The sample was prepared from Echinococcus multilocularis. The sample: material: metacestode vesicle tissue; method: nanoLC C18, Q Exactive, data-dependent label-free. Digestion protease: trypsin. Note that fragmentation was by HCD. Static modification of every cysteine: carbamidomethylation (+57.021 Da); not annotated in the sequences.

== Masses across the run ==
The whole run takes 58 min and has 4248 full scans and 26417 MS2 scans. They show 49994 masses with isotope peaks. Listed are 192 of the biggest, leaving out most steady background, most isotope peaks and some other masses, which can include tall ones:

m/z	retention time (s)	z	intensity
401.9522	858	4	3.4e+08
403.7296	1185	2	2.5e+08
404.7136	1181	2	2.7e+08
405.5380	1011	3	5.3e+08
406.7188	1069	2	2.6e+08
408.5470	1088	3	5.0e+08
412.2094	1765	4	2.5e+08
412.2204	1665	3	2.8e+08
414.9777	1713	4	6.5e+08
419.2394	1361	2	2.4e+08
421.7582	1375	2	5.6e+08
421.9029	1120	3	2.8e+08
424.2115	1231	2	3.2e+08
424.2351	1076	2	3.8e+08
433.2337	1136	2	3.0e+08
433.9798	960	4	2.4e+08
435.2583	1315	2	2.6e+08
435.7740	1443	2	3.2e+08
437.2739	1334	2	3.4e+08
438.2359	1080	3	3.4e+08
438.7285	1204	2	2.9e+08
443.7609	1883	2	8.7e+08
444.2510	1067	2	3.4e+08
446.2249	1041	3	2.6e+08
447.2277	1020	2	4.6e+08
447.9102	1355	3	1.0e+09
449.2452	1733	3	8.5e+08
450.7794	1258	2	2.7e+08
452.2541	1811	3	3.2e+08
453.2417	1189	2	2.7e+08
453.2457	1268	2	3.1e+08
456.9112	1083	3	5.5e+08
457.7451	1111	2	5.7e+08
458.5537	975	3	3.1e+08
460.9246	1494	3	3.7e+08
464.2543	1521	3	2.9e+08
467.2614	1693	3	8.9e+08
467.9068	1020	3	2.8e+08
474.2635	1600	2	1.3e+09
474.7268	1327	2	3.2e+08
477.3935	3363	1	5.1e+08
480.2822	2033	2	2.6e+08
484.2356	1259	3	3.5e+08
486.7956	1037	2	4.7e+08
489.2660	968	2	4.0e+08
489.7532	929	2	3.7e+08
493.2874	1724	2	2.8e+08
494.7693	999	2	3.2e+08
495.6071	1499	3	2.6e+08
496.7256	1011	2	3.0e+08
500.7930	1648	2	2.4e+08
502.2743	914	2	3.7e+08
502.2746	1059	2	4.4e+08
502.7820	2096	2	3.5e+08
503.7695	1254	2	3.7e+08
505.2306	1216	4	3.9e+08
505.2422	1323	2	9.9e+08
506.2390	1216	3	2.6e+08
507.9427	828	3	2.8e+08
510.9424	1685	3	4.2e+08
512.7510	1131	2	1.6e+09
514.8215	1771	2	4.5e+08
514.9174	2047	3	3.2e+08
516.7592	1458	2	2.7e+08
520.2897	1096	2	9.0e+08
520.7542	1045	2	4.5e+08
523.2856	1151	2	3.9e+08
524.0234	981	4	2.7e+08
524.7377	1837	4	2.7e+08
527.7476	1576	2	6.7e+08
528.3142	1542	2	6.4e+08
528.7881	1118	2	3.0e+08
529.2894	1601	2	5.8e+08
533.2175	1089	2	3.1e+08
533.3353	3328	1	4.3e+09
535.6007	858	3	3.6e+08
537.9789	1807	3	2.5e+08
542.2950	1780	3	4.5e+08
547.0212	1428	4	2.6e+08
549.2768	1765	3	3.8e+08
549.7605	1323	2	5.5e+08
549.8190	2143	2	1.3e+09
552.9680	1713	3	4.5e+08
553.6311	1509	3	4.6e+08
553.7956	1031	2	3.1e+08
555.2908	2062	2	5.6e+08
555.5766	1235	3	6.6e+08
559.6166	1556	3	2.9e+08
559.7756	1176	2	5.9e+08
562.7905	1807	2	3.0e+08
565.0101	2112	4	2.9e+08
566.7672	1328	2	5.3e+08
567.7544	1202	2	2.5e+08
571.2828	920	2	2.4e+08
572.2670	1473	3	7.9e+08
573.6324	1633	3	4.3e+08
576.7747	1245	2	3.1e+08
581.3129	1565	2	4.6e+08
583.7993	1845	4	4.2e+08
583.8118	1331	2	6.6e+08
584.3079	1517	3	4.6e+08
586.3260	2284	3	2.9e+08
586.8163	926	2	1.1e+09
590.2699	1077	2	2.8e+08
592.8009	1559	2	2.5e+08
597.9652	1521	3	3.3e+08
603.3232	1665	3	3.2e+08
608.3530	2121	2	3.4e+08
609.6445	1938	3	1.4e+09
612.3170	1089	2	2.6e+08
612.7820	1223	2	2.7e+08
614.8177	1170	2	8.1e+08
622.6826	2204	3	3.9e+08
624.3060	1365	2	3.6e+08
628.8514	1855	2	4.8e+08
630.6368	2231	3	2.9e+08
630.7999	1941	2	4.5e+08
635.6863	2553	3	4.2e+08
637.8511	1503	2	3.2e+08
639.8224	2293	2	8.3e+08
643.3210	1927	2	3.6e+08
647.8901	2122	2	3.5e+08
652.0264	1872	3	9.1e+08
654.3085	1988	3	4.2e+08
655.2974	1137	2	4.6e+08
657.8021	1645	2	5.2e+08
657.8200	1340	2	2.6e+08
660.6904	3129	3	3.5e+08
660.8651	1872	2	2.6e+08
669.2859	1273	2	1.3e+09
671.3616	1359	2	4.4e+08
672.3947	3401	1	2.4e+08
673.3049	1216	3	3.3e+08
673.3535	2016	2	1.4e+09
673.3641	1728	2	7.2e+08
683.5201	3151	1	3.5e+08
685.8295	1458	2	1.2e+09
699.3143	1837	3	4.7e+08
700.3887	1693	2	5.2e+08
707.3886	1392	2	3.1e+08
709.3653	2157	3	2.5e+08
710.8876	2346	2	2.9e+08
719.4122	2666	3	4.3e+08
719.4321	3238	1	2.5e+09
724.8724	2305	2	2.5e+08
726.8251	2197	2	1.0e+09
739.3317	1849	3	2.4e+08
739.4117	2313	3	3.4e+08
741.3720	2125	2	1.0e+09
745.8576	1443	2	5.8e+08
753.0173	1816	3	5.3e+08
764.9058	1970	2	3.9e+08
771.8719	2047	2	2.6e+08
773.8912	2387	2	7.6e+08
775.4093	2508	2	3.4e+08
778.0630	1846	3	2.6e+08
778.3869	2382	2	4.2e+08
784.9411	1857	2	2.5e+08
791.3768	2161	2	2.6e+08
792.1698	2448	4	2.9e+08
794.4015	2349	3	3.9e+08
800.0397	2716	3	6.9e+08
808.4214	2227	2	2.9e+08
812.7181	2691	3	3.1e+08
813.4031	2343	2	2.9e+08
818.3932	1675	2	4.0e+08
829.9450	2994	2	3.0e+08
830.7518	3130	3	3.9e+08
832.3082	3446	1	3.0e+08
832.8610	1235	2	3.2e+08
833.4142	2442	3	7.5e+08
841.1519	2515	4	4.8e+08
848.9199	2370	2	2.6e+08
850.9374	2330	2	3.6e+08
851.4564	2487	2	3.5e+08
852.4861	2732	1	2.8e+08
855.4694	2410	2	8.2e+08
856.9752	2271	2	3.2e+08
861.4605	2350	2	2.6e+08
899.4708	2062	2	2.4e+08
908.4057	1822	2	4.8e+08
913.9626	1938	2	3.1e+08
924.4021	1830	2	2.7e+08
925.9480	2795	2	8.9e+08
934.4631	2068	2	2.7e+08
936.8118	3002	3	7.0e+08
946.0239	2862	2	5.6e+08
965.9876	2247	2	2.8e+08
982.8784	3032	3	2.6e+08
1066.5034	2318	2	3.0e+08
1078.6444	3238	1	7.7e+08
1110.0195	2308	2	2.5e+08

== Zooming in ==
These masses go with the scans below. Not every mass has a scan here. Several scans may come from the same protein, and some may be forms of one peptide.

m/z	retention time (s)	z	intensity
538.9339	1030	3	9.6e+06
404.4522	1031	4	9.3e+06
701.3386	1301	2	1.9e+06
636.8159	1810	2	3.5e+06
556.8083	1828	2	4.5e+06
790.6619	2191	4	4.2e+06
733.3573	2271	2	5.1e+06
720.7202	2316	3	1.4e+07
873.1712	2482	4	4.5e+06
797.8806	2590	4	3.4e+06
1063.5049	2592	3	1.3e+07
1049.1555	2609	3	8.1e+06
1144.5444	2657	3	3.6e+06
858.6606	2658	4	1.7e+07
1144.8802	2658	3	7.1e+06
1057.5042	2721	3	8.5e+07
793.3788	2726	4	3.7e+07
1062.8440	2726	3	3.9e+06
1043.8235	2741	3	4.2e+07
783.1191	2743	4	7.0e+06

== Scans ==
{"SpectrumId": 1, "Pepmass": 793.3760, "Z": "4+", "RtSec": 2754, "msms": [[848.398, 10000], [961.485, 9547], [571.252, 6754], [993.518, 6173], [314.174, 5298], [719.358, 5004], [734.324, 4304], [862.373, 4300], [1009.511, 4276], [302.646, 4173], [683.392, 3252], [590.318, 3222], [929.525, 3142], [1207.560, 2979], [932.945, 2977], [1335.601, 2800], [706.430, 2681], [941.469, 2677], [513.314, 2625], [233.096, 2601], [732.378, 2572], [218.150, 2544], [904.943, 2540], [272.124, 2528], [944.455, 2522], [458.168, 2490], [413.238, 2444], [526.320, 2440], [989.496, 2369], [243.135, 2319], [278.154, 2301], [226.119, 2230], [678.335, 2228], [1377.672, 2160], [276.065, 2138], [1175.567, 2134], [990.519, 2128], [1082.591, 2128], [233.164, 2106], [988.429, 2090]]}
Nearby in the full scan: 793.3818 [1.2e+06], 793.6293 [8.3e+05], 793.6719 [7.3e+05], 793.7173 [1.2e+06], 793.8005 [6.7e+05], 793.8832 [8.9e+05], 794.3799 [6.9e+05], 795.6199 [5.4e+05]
Possible peptides: {"CPEALYQPSFLGMEAVGIHETTFNSIMK": "good, 90%"}
Labelled peaks:
| m/z | ion |
|---|---|
| 278.154 | y2 |
| 941.469 | y8 |
| 1207.560 | y10 |
| 1377.672 | y12 |
| 932.945 | y17^2+ |
| 989.496 | y18^2+ |
| 458.168 | b4 |
| 571.252 | b5 |
| 734.324 | b6 |
| 862.373 | b7 |

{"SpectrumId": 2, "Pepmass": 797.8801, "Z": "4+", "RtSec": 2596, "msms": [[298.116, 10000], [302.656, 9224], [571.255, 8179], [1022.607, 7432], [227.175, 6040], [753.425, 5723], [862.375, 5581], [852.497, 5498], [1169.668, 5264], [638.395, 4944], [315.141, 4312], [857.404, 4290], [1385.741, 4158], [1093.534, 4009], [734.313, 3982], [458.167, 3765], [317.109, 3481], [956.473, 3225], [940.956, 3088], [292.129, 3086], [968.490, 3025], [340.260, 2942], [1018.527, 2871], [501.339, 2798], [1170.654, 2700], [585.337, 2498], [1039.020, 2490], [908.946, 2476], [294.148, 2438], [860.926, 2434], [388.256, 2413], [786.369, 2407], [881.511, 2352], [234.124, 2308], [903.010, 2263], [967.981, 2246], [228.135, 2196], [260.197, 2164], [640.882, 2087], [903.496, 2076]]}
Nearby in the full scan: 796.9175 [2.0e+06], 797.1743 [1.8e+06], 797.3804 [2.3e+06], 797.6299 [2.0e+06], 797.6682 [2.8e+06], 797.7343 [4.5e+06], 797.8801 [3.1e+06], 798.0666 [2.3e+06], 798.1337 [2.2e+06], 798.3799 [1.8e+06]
Possible peptides: {"CPEALYQPSFLGMEAVGIHETTFNSIM(ox)K with an M+2 precursor": "tentative, 50%", "CPEALYQPSFLGM(ox)EAVGIHETTFNSIMK with an M+2 precursor": "speculative, 5%"}
Same sequence; the site is what is uncertain.
Labelled peaks for the first candidate:
| m/z | ion |
|---|---|
| 294.148 | y2 |
| 940.956 | y17^2+ |
| 458.167 | b4 |
| 571.255 | b5 |
| 734.313 | b6 |
| 862.375 | b7 |
| 908.946 | y17-CH4SO^2+ |

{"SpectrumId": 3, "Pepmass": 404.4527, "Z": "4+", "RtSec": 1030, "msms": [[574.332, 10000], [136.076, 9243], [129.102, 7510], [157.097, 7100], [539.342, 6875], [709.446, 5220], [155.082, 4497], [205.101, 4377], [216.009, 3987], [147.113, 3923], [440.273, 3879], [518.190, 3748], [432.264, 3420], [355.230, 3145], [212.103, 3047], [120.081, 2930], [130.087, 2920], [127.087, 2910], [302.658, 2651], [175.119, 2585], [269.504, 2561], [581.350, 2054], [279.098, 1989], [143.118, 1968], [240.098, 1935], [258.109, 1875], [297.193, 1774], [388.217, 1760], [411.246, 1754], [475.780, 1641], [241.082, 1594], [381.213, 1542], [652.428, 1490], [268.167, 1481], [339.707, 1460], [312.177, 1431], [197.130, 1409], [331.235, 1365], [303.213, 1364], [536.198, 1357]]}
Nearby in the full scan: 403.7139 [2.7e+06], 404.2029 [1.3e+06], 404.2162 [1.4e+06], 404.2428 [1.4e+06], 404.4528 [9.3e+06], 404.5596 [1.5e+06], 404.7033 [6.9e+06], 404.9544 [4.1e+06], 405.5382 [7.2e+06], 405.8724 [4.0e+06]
Possible peptides: {"QEYDESGPGIVHRK": "firm, 99%"}
Labelled peaks:
| m/z | ion |
|---|---|
| 147.113 | y1 |
| 303.213 | y2 |
| 440.273 | y3 |
| 539.342 | y4 |
| 652.428 | y5 |
| 709.446 | y6 |
| 355.230 | y6^2+ |
| 269.504 | y7^3+ |
| 432.264 | y8^2+ |
| 475.780 | y9^2+ |
| 258.109 | b2 |
| 536.198 | b4 |
| 129.102 | y1-H2O |
| 130.087 | y1-NH3 |
| 240.098 | b2-H2O |
| 241.082 | b2-NH3 |
| 518.190 | b4-H2O |
| 127.087 | int(GP-CO) |
| 155.082 | int(GP) |
| 212.103 | int(GPG) |
| 268.167 | int(PGI) |
| 279.098 | int(YD) |
| 136.076 | imm Y |

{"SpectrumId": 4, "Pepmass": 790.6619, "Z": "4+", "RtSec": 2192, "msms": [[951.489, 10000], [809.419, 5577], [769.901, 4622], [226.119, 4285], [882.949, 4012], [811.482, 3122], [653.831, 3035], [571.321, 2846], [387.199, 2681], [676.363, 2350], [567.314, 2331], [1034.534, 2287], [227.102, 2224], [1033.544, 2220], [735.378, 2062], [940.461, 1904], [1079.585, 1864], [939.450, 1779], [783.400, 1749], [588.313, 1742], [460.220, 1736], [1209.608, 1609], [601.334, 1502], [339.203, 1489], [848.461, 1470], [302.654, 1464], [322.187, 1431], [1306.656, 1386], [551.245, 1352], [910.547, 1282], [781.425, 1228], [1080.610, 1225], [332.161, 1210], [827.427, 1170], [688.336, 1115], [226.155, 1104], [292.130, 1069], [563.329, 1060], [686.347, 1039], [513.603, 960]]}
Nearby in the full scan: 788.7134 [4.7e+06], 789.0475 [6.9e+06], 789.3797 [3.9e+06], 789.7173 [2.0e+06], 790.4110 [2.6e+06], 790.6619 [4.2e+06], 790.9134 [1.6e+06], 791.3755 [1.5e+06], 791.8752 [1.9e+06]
Possible peptides: {"EPPKEFVPQLLDPEPAYQKPAPDAIPDR with an M+2 precursor": "good, 90%"}
Labelled peaks:
| m/z | ion |
|---|---|
| 387.199 | y3 |
| 571.321 | y5 |
| 686.347 | y6 |
| 783.400 | y7 |
| 951.489 | y9 |
| 1079.585 | y10 |
| 769.901 | y14^2+ |
| 513.603 | y14^3+ |
| 882.949 | y16^2+ |
| 940.461 | y17^2+ |
| 227.102 | b2 |
| 827.427 | b7 |
| 809.419 | b7-H2O |
| 1034.534 | b9-H2O |
| 226.119 | int(PQ) |
| 226.155 | int(PK) |
| 292.130 | int(YQ) |
| 332.161 | int(PAY) |
| 339.203 | int(PQL) |
| 460.220 | int(PAYQ) |
| 567.314 | int(PQLLD) |
| 588.313 | int(PAYQK) |
| 601.334 | int(PKEFV) |

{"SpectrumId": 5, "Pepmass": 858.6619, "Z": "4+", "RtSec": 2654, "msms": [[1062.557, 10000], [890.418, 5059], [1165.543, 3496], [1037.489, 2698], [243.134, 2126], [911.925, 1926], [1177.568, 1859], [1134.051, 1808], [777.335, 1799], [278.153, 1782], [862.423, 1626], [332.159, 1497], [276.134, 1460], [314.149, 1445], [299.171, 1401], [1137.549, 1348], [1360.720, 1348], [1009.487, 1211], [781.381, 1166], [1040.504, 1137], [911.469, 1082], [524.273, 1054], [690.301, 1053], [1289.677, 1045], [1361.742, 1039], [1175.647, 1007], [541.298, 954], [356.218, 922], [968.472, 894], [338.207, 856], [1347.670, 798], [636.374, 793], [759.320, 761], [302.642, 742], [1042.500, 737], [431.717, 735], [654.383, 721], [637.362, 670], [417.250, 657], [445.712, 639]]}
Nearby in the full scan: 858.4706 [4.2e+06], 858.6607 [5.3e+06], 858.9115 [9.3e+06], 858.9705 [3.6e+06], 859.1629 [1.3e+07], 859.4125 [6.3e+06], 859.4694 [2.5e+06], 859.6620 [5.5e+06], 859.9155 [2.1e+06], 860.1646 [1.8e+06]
Possible peptides: {"FRCPESLFQPSFLGMESAGIHESTFNAIMK": "good, 90%"}
Labelled peaks:
| m/z | ion |
|---|---|
| 278.153 | y2 |
| 911.469 | y8 |
| 1040.504 | y9 |
| 1177.568 | y10 |
| 1347.670 | y12 |
| 911.925 | y17^2+ |
| 968.472 | y18^2+ |
| 1134.051 | y21^2+ |
| 690.301 | b5 |
| 777.335 | b6 |
| 890.418 | b7 |
| 445.712 | b7^2+ |
| 1037.489 | b8 |
| 1165.543 | b9 |
| 759.320 | b6-H2O |
| 862.423 | a7 |
| 1009.487 | a8 |
| 1137.549 | a9 |
| 276.134 | int(FQ) |
| 299.171 | int(NAI) |
| 314.149 | int(PSF-H2O) |
| 332.159 | int(PSF) |
Probable second peptide in the scan: ELIANLPAIYENLSR (2+, m/z 858.47): b2 243.134, b3 356.218, b5 541.298, b6 654.383, y6 781.381, y9 1062.557, y10 1175.647, y11 1289.677, y12 1360.720

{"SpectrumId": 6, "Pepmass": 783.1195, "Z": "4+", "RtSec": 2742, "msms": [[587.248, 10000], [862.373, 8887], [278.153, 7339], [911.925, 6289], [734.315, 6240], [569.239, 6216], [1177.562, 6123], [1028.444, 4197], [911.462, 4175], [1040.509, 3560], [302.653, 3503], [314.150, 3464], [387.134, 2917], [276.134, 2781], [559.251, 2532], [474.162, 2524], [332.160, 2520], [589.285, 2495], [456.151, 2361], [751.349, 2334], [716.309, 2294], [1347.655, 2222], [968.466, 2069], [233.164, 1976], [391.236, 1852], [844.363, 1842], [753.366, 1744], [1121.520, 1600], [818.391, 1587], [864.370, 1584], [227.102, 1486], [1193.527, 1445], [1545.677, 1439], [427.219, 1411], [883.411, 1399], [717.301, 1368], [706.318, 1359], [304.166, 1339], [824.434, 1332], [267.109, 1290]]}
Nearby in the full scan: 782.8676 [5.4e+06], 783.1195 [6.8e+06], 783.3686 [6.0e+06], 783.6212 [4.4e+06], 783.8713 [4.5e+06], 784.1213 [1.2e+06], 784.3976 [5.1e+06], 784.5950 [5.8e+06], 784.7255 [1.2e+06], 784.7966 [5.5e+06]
Possible peptides: {"CPESLFQPSFLGMESAGIHESTFNAIMK with an M+1 precursor": "firm, 99%"}
Labelled peaks:
| m/z | ion |
|---|---|
| 278.153 | y2 |
| 391.236 | y3 |
| 824.434 | y7 |
| 911.462 | y8 |
| 1040.509 | y9 |
| 1177.562 | y10 |
| 589.285 | y10^2+ |
| 753.366 | y14^2+ |
| 883.411 | y16^2+ |
| 911.925 | y17^2+ |
| 968.466 | y18^2+ |
| 387.134 | b3 |
| 474.162 | b4 |
| 587.248 | b5 |
| 734.315 | b6 |
| 862.373 | b7 |
| 1193.527 | b10 |
| 456.151 | b4-H2O |
| 569.239 | b5-H2O |
| 716.309 | b6-H2O |
| 844.363 | b7-H2O |
| 1028.444 | b9-H2O |
| 559.251 | a5 |
| 706.318 | a6 |
| 227.102 | int(PE) |
| 267.109 | int(HE) |
| 276.134 | int(FQ) |
| 314.150 | int(PSF-H2O) |
| 332.160 | int(PSF) |
| 427.219 | int(PESL) |

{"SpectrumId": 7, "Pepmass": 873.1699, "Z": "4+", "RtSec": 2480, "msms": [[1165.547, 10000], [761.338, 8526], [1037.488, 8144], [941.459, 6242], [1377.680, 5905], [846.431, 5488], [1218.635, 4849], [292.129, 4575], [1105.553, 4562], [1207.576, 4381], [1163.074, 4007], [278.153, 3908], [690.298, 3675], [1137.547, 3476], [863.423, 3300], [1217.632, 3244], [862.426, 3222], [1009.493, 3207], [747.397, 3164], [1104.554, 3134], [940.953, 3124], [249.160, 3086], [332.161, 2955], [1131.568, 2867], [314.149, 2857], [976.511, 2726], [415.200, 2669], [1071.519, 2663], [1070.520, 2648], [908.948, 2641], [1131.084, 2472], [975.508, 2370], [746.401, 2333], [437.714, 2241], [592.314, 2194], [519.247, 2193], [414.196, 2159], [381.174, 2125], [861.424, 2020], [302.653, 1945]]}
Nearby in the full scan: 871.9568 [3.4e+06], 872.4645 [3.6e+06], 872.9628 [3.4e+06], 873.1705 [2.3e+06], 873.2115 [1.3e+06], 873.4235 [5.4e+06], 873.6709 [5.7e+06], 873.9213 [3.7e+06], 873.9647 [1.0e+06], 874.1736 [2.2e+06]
Against scan 1, the neutral mass is about 319.18 Da heavier. Recurring here: scan 1's y2, y10 and y12.
Possible peptides: {"FRCPEALYQPSFLGM(ox)EAVGIHETTFNSIMK": "good, 90%"}
Labelled peaks:
| m/z | ion |
|---|---|
| 278.153 | y2 |
| 592.314 | y5 |
| 1070.520 | y9 |
| 1207.576 | y10 |
| 1377.680 | y12 |
| 940.953 | y17^2+ |
| 1163.074 | y21^2+ |
| 1009.493 | y27^3+ |
| 690.298 | b5 |
| 761.338 | b6 |
| 381.174 | b6^2+ |
| 437.714 | b7^2+ |
| 1037.488 | b8 |
| 519.247 | b8^2+ |
| 1165.547 | b9 |
| 1071.519 | b28^3+ |
| 908.948 | y17-CH4SO^2+ |
| 1137.547 | a9 |
| 292.129 | int(YQ) |
| 314.149 | int(PSF-H2O) |
| 332.161 | int(PSF) |
| 941.459 | y17^2+ M+1 |

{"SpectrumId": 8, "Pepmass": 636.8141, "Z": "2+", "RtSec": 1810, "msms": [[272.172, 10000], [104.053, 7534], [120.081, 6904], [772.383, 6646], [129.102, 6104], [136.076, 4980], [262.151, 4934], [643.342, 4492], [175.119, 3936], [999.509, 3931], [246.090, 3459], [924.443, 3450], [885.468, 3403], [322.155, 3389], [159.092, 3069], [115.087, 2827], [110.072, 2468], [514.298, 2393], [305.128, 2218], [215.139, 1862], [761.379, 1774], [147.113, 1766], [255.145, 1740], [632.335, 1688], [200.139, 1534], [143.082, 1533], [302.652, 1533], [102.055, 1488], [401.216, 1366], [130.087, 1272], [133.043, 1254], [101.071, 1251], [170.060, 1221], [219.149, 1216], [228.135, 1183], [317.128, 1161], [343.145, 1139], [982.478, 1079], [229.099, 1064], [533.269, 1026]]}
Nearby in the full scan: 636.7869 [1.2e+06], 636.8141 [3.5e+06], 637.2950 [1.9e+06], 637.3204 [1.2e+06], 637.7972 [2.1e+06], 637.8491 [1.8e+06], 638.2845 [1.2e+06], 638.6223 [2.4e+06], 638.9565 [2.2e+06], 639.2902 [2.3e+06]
Possible peptides: {"AAMNLEEIEPR": "firm, 99%"}
Labelled peaks:
| m/z | ion |
|---|---|
| 175.119 | y1 |
| 272.172 | y2 |
| 401.216 | y3 |
| 514.298 | y4 |
| 643.342 | y5 |
| 772.383 | y6 |
| 885.468 | y7 |
| 999.509 | y8 |
| 143.082 | b2 |
| 255.145 | y2-NH3 |
| 982.478 | y8-NH3 |
| 115.087 | a2 |
| 200.139 | int(NL-CO) |
| 228.135 | int(NL) |
| 246.090 | int(MN) |
| 317.128 | int(AMN) |
| 102.055 | imm E |
| 104.053 | imm M |
Probable second peptide in the scan: WYYEVVGDSR (2+, m/z 637.29): y2 262.151, y5 533.269, y6 632.335, y7 761.379, y8 924.443

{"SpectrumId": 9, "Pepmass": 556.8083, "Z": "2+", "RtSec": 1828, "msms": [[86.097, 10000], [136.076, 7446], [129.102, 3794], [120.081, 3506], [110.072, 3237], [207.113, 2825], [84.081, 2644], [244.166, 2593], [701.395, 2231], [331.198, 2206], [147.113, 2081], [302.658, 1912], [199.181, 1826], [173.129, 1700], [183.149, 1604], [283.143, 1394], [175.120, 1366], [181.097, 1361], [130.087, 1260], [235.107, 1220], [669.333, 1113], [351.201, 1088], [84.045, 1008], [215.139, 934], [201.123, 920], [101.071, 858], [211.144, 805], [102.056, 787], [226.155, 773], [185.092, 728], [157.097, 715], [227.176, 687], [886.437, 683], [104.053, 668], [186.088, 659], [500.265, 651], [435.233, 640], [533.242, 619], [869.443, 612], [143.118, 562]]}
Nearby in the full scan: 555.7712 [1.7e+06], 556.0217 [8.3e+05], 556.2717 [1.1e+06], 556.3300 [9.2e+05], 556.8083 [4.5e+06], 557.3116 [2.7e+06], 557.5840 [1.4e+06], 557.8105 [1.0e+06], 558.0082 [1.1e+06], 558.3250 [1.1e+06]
Possible peptides: {"SVPSARPSSPK": "tentative, 55%"}
Labelled peaks:
| m/z | ion |
|---|---|
| 147.113 | y1 |
| 244.166 | y2 |
| 331.198 | y3 |
| 869.443 | b9 |
| 129.102 | y1-H2O |
| 130.087 | y1-NH3 |
| 226.155 | y2-H2O |
| 84.081 | imm K-NH3 |

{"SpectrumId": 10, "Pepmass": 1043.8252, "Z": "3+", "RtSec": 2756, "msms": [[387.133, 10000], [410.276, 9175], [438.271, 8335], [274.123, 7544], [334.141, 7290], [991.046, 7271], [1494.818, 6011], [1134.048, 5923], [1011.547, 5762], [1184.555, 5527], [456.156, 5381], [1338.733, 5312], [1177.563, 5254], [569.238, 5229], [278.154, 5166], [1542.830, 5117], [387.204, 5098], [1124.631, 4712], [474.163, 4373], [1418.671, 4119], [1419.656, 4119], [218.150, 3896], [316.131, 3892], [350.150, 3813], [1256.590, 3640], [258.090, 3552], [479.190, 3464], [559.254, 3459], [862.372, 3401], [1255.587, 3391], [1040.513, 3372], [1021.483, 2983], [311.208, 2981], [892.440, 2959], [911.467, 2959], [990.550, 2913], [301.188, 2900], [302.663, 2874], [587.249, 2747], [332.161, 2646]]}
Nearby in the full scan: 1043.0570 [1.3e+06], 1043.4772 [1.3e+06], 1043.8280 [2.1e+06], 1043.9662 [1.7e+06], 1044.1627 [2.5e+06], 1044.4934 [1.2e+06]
Possible peptides: {"CPESLFQPSFLGMESAGIHESTFNAIMK with an M+1 precursor": "good, 90%"}
Labelled peaks:
| m/z | ion |
|---|---|
| 278.154 | y2 |
| 911.467 | y8 |
| 1040.513 | y9 |
| 1177.563 | y10 |
| 1134.048 | y21^2+ |
| 258.090 | b2 |
| 387.133 | b3 |
| 474.163 | b4 |
| 587.249 | b5 |
| 862.372 | b7 |
| 456.156 | b4-H2O |
| 569.238 | b5-H2O |
| 559.254 | a5 |
| 332.161 | int(PSF) |

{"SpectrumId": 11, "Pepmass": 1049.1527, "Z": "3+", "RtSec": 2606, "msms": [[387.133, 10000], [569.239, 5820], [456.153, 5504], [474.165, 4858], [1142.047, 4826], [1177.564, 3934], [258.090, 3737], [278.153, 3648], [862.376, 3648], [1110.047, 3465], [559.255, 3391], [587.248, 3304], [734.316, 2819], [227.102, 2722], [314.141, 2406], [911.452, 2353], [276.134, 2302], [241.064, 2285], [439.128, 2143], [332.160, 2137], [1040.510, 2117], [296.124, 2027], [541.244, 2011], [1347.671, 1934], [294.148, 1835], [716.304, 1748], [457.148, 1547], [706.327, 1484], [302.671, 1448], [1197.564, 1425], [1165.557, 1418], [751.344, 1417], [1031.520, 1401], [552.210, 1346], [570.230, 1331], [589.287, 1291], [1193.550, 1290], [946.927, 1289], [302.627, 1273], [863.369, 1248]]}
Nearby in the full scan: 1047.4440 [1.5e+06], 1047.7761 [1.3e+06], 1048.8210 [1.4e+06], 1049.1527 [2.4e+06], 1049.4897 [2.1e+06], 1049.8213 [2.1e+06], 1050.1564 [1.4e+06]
Possible peptides: {"CPESLFQPSFLGM(ox)ESAGIHESTFNAIMK with an M+1 precursor": "good, 90%"}
Labelled peaks:
| m/z | ion |
|---|---|
| 278.153 | y2 |
| 1040.510 | y9 |
| 1177.564 | y10 |
| 589.287 | y10^2+ |
| 1347.671 | y12 |
| 1142.047 | y21^2+ |
| 258.090 | b2 |
| 387.133 | b3 |
| 474.165 | b4 |
| 587.248 | b5 |
| 734.316 | b6 |
| 862.376 | b7 |
| 1110.047 | y21-CH4SO^2+ |
| 1197.564 | y22-NH3^2+ |
| 456.153 | b4-H2O |
| 569.239 | b5-H2O |
| 716.304 | b6-H2O |
| 559.255 | a5 |
| 706.327 | a6 |
| 227.102 | int(PE) |
| 276.134 | int(FQ) |
| 332.160 | int(PSF) |

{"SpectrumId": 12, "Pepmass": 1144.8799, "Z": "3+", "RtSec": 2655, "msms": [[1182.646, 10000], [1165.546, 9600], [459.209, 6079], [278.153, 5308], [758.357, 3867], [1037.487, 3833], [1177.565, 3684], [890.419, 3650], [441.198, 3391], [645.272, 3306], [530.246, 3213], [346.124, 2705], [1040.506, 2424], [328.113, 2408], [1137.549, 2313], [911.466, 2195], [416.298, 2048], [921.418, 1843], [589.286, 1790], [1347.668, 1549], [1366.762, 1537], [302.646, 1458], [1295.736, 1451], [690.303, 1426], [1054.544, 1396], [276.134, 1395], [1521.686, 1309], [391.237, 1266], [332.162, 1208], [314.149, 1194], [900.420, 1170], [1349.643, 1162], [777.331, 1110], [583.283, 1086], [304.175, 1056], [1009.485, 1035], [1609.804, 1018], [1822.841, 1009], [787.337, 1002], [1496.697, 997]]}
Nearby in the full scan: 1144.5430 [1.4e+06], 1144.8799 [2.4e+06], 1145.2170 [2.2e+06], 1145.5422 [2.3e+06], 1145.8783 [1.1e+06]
Possible peptides: {"FRCPESLFQPSFLGMESAGIHESTFNAIMK with an M+1 precursor": "firm, 99%"}
Labelled peaks:
| m/z | ion |
|---|---|
| 278.153 | y2 |
| 391.237 | y3 |
| 911.466 | y8 |
| 1040.506 | y9 |
| 1177.565 | y10 |
| 589.286 | y10^2+ |
| 1347.668 | y12 |
| 1822.841 | y17 |
| 304.175 | b2 |
| 690.303 | b5 |
| 777.331 | b6 |
| 890.419 | b7 |
| 1037.487 | b8 |
| 1165.546 | b9 |
| 583.283 | b9^2+ |
| 1349.643 | b11 |
| 1496.697 | b12 |
| 1137.549 | a9 |
| 276.134 | int(FQ) |
| 314.149 | int(PSF-H2O) |
| 332.162 | int(PSF) |

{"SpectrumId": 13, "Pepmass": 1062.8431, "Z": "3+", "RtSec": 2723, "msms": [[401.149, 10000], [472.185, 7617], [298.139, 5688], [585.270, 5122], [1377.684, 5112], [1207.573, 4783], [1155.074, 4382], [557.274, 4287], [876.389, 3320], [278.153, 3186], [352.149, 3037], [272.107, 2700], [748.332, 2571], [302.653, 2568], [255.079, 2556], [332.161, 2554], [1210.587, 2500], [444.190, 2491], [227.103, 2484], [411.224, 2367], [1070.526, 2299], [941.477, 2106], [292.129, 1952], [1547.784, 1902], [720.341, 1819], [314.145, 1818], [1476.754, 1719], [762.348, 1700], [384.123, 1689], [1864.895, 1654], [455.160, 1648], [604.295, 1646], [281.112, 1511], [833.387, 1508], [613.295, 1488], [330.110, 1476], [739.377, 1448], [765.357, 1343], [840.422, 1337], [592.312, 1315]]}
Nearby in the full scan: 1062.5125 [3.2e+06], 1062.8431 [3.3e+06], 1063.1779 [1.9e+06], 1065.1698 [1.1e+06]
Against scan 1, this peptide measures about 16.03 Da heavier. Shared peaks include scan 1's y2, y8, y10 and y12.
Possible peptides: {"CPEALYQPSFLGM(ox)EAVGIHETTFNSIMK": "tentative, 50%", "CP(ox)EALYQPSFLGMEAVGIHETTFNSIMK": "speculative, 35%"}
Same sequence; the site is what is uncertain.
Labelled peaks for the first candidate:
| m/z | ion |
|---|---|
| 278.153 | y2 |
| 592.312 | y5 |
| 739.377 | y6 |
| 840.422 | y7 |
| 941.477 | y8 |
| 1070.526 | y9 |
| 1207.573 | y10 |
| 604.295 | y10^2+ |
| 1377.684 | y12 |
| 1476.754 | y13 |
| 1547.784 | y14 |
| 298.139 | int(PEA) |
| 332.161 | int(PSF) |
| 411.224 | int(PEAL) |

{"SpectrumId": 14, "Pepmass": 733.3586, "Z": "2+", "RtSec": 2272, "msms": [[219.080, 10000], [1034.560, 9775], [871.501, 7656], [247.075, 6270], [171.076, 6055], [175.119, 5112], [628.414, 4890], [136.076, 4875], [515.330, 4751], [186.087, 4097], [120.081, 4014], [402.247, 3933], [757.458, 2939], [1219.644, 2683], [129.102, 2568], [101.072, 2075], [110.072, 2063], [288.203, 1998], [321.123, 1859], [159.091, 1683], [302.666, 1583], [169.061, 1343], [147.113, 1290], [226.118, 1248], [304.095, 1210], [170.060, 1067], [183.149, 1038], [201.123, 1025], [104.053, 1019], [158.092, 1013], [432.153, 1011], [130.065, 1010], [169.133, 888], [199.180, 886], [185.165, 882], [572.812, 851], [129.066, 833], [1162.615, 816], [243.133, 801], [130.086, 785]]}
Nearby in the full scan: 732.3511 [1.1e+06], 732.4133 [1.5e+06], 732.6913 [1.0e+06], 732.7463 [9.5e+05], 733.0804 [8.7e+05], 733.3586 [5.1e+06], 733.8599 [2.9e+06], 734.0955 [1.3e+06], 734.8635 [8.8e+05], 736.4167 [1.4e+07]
Possible peptides: {"DMGQYNELLNLR": "firm, 99%"}
Labelled peaks:
| m/z | ion |
|---|---|
| 175.119 | y1 |
| 288.203 | y2 |
| 402.247 | y3 |
| 515.330 | y4 |
| 628.414 | y5 |
| 757.458 | y6 |
| 871.501 | y7 |
| 1034.560 | y8 |
| 1162.615 | y9 |
| 1219.644 | y10 |
| 247.075 | b2 |
| 304.095 | b3 |
| 432.153 | b4 |
| 158.092 | y1-NH3 |
| 572.812 | y9-H2O^2+ |
| 219.080 | a2 |
| 186.087 | int(GQ) |
| 243.133 | int(EL) |
| 101.072 | imm Q |
| 104.053 | imm M |
| 136.076 | imm Y |

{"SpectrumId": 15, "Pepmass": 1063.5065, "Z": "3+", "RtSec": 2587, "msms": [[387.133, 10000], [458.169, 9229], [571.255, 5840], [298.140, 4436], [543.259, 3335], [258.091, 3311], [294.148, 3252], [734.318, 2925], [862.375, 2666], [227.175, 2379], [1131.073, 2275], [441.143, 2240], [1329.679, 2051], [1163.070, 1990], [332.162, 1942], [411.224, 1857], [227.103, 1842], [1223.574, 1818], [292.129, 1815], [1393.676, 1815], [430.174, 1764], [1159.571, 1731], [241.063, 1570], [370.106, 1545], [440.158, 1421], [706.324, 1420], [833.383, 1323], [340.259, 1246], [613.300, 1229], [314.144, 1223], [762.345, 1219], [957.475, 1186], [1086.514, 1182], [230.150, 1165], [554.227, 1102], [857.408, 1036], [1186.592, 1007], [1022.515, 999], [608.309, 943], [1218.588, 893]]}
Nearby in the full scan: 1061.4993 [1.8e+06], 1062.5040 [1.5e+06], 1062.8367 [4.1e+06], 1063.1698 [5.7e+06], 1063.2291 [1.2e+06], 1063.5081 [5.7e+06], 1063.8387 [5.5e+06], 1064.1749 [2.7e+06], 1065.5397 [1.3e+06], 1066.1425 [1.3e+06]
Possible peptides: {"CPEALYQPSFLGMEAVGIHETTFNSIM(ox)K with an M+2 precursor": "good, 90%"}
Labelled peaks:
| m/z | ion |
|---|---|
| 294.148 | y2 |
| 608.309 | y5 |
| 957.475 | y8 |
| 1086.514 | y9 |
| 1223.574 | y10 |
| 1393.676 | y12 |
| 1163.070 | y21^2+ |
| 258.091 | b2 |
| 387.133 | b3 |
| 458.169 | b4 |
| 571.255 | b5 |
| 734.318 | b6 |
| 862.375 | b7 |
| 230.150 | y2-CH4SO |
| 1022.515 | y9-CH4SO |
| 1159.571 | y10-CH4SO |
| 1329.679 | y12-CH4SO |
| 1131.073 | y21-CH4SO^2+ |
| 1218.588 | y22-NH3^2+ |
| 440.158 | b4-H2O |
| 430.174 | a4 |
| 543.259 | a5 |
| 706.324 | a6 |
| 227.103 | int(PE) |
| 292.129 | int(YQ) |
| 298.140 | int(PEA) |
| 332.162 | int(PSF) |
| 411.224 | int(PEAL) |

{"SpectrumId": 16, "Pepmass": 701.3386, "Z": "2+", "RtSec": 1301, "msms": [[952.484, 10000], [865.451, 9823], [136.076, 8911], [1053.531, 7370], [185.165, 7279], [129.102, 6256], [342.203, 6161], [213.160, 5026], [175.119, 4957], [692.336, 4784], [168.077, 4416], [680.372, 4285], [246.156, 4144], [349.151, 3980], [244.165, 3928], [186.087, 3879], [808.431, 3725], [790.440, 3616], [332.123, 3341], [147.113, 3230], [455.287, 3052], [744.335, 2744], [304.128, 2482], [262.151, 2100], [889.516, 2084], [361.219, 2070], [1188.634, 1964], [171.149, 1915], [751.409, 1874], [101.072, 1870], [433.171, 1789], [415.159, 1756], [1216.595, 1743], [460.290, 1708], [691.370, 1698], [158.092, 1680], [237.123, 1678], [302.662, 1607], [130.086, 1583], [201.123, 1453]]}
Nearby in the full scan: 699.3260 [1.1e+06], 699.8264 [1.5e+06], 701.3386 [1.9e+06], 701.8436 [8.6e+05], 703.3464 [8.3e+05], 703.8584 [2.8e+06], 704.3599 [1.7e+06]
Possible peptides: {"QGYTSGGAGYVVSR": "firm, 99%"}
Labelled peaks:
| m/z | ion |
|---|---|
| 175.119 | y1 |
| 262.151 | y2 |
| 361.219 | y3 |
| 460.290 | y4 |
| 680.372 | y6 |
| 751.409 | y7 |
| 808.431 | y8 |
| 865.451 | y9 |
| 952.484 | y10 |
| 1053.531 | y11 |
| 1216.595 | y12 |
| 186.087 | b2 |
| 349.151 | b3 |
| 168.077 | b2-H2O |
| 332.123 | b3-NH3 |
| 433.171 | b4-NH3 |
| 101.072 | a1 |
| 158.092 | a2 |
| 692.336 | p-H2O^2+ |
| 136.076 | imm Y |

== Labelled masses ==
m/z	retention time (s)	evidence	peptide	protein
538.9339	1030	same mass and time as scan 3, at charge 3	QEYDESGPGIVHRK	a variant or close relative of Actin cytoplasmic type 5 (A0A087VX00)
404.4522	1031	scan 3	QEYDESGPGIVHRK	a variant or close relative of Actin cytoplasmic type 5 (A0A087VX00)
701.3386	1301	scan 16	QGYTSGGAGYVVSR	N-acetylgalactosaminide beta-1,3-galactosyltransferase (A0A068Y0P2)
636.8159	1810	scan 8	AAMNLEEIEPR	N-acetylgalactosaminide beta-1,3-galactosyltransferase (A0A068Y0P2)
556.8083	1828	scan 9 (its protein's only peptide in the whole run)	SVPSARPSSPK (uncertain)	ENTH VHS domain containing protein (A0A068YEJ8), if the peptide is right (rests on one peptide)
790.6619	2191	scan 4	EPPKEFVPQLLDPEPAYQKPAPDAIPDR with an M+2 precursor	Transglutaminase (A0A068Y6E9)
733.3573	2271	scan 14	DMGQYNELLNLR	N-acetylgalactosaminide beta-1,3-galactosyltransferase (A0A068Y0P2)
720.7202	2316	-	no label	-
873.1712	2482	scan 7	FRCPEALYQPSFLGM(ox)EAVGIHETTFNSIMK	Actin cytoplasmic type 5 (A0A087VX00)
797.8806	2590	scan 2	CPEALYQPSFLGMEAVGIHETTFNSIM(ox)K with an M+2 precursor (only a guess)	Actin cytoplasmic type 5 (A0A087VX00), if the peptide is right
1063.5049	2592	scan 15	CPEALYQPSFLGMEAVGIHETTFNSIM(ox)K with an M+2 precursor	Actin cytoplasmic type 5 (A0A087VX00)
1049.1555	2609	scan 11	CPESLFQPSFLGM(ox)ESAGIHESTFNAIMK with an M+1 precursor	a variant or close relative of Actin cytoplasmic type 5 (A0A087VX00)
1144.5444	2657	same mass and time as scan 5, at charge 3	FRCPESLFQPSFLGMESAGIHESTFNAIMK	a variant or close relative of Actin cytoplasmic type 5 (A0A087VX00)
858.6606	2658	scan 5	FRCPESLFQPSFLGMESAGIHESTFNAIMK	a variant or close relative of Actin cytoplasmic type 5 (A0A087VX00)
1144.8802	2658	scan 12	FRCPESLFQPSFLGMESAGIHESTFNAIMK with an M+1 precursor	a variant or close relative of Actin cytoplasmic type 5 (A0A087VX00)
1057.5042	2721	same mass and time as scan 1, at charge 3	CPEALYQPSFLGMEAVGIHETTFNSIMK	Actin cytoplasmic type 5 (A0A087VX00)
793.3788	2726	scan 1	CPEALYQPSFLGMEAVGIHETTFNSIMK	Actin cytoplasmic type 5 (A0A087VX00)
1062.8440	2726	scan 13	CPEALYQPSFLGM(ox)EAVGIHETTFNSIMK (site uncertain)	Actin cytoplasmic type 5 (A0A087VX00)
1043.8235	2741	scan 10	CPESLFQPSFLGMESAGIHESTFNAIMK with an M+1 precursor	a variant or close relative of Actin cytoplasmic type 5 (A0A087VX00)
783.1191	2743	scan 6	CPESLFQPSFLGMESAGIHESTFNAIMK with an M+1 precursor	a variant or close relative of Actin cytoplasmic type 5 (A0A087VX00)

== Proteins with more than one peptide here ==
- Scans 1, 3, 5, 6, 7, 10, 11, 12, 13 and 15: 5 peptides of Actin cytoplasmic type 5 (EmuJ_000036300, A0A087VX00) or of its close relatives. Scan 2 may belong here too.
- Scans 8, 14 and 16: 3 peptides of N-acetylgalactosaminide beta-1,3-galactosyltransferase (EmuJ_001164550, A0A068Y0P2). These scans cover residues 42-52, 194-207 and 326-337 of its 351 residues.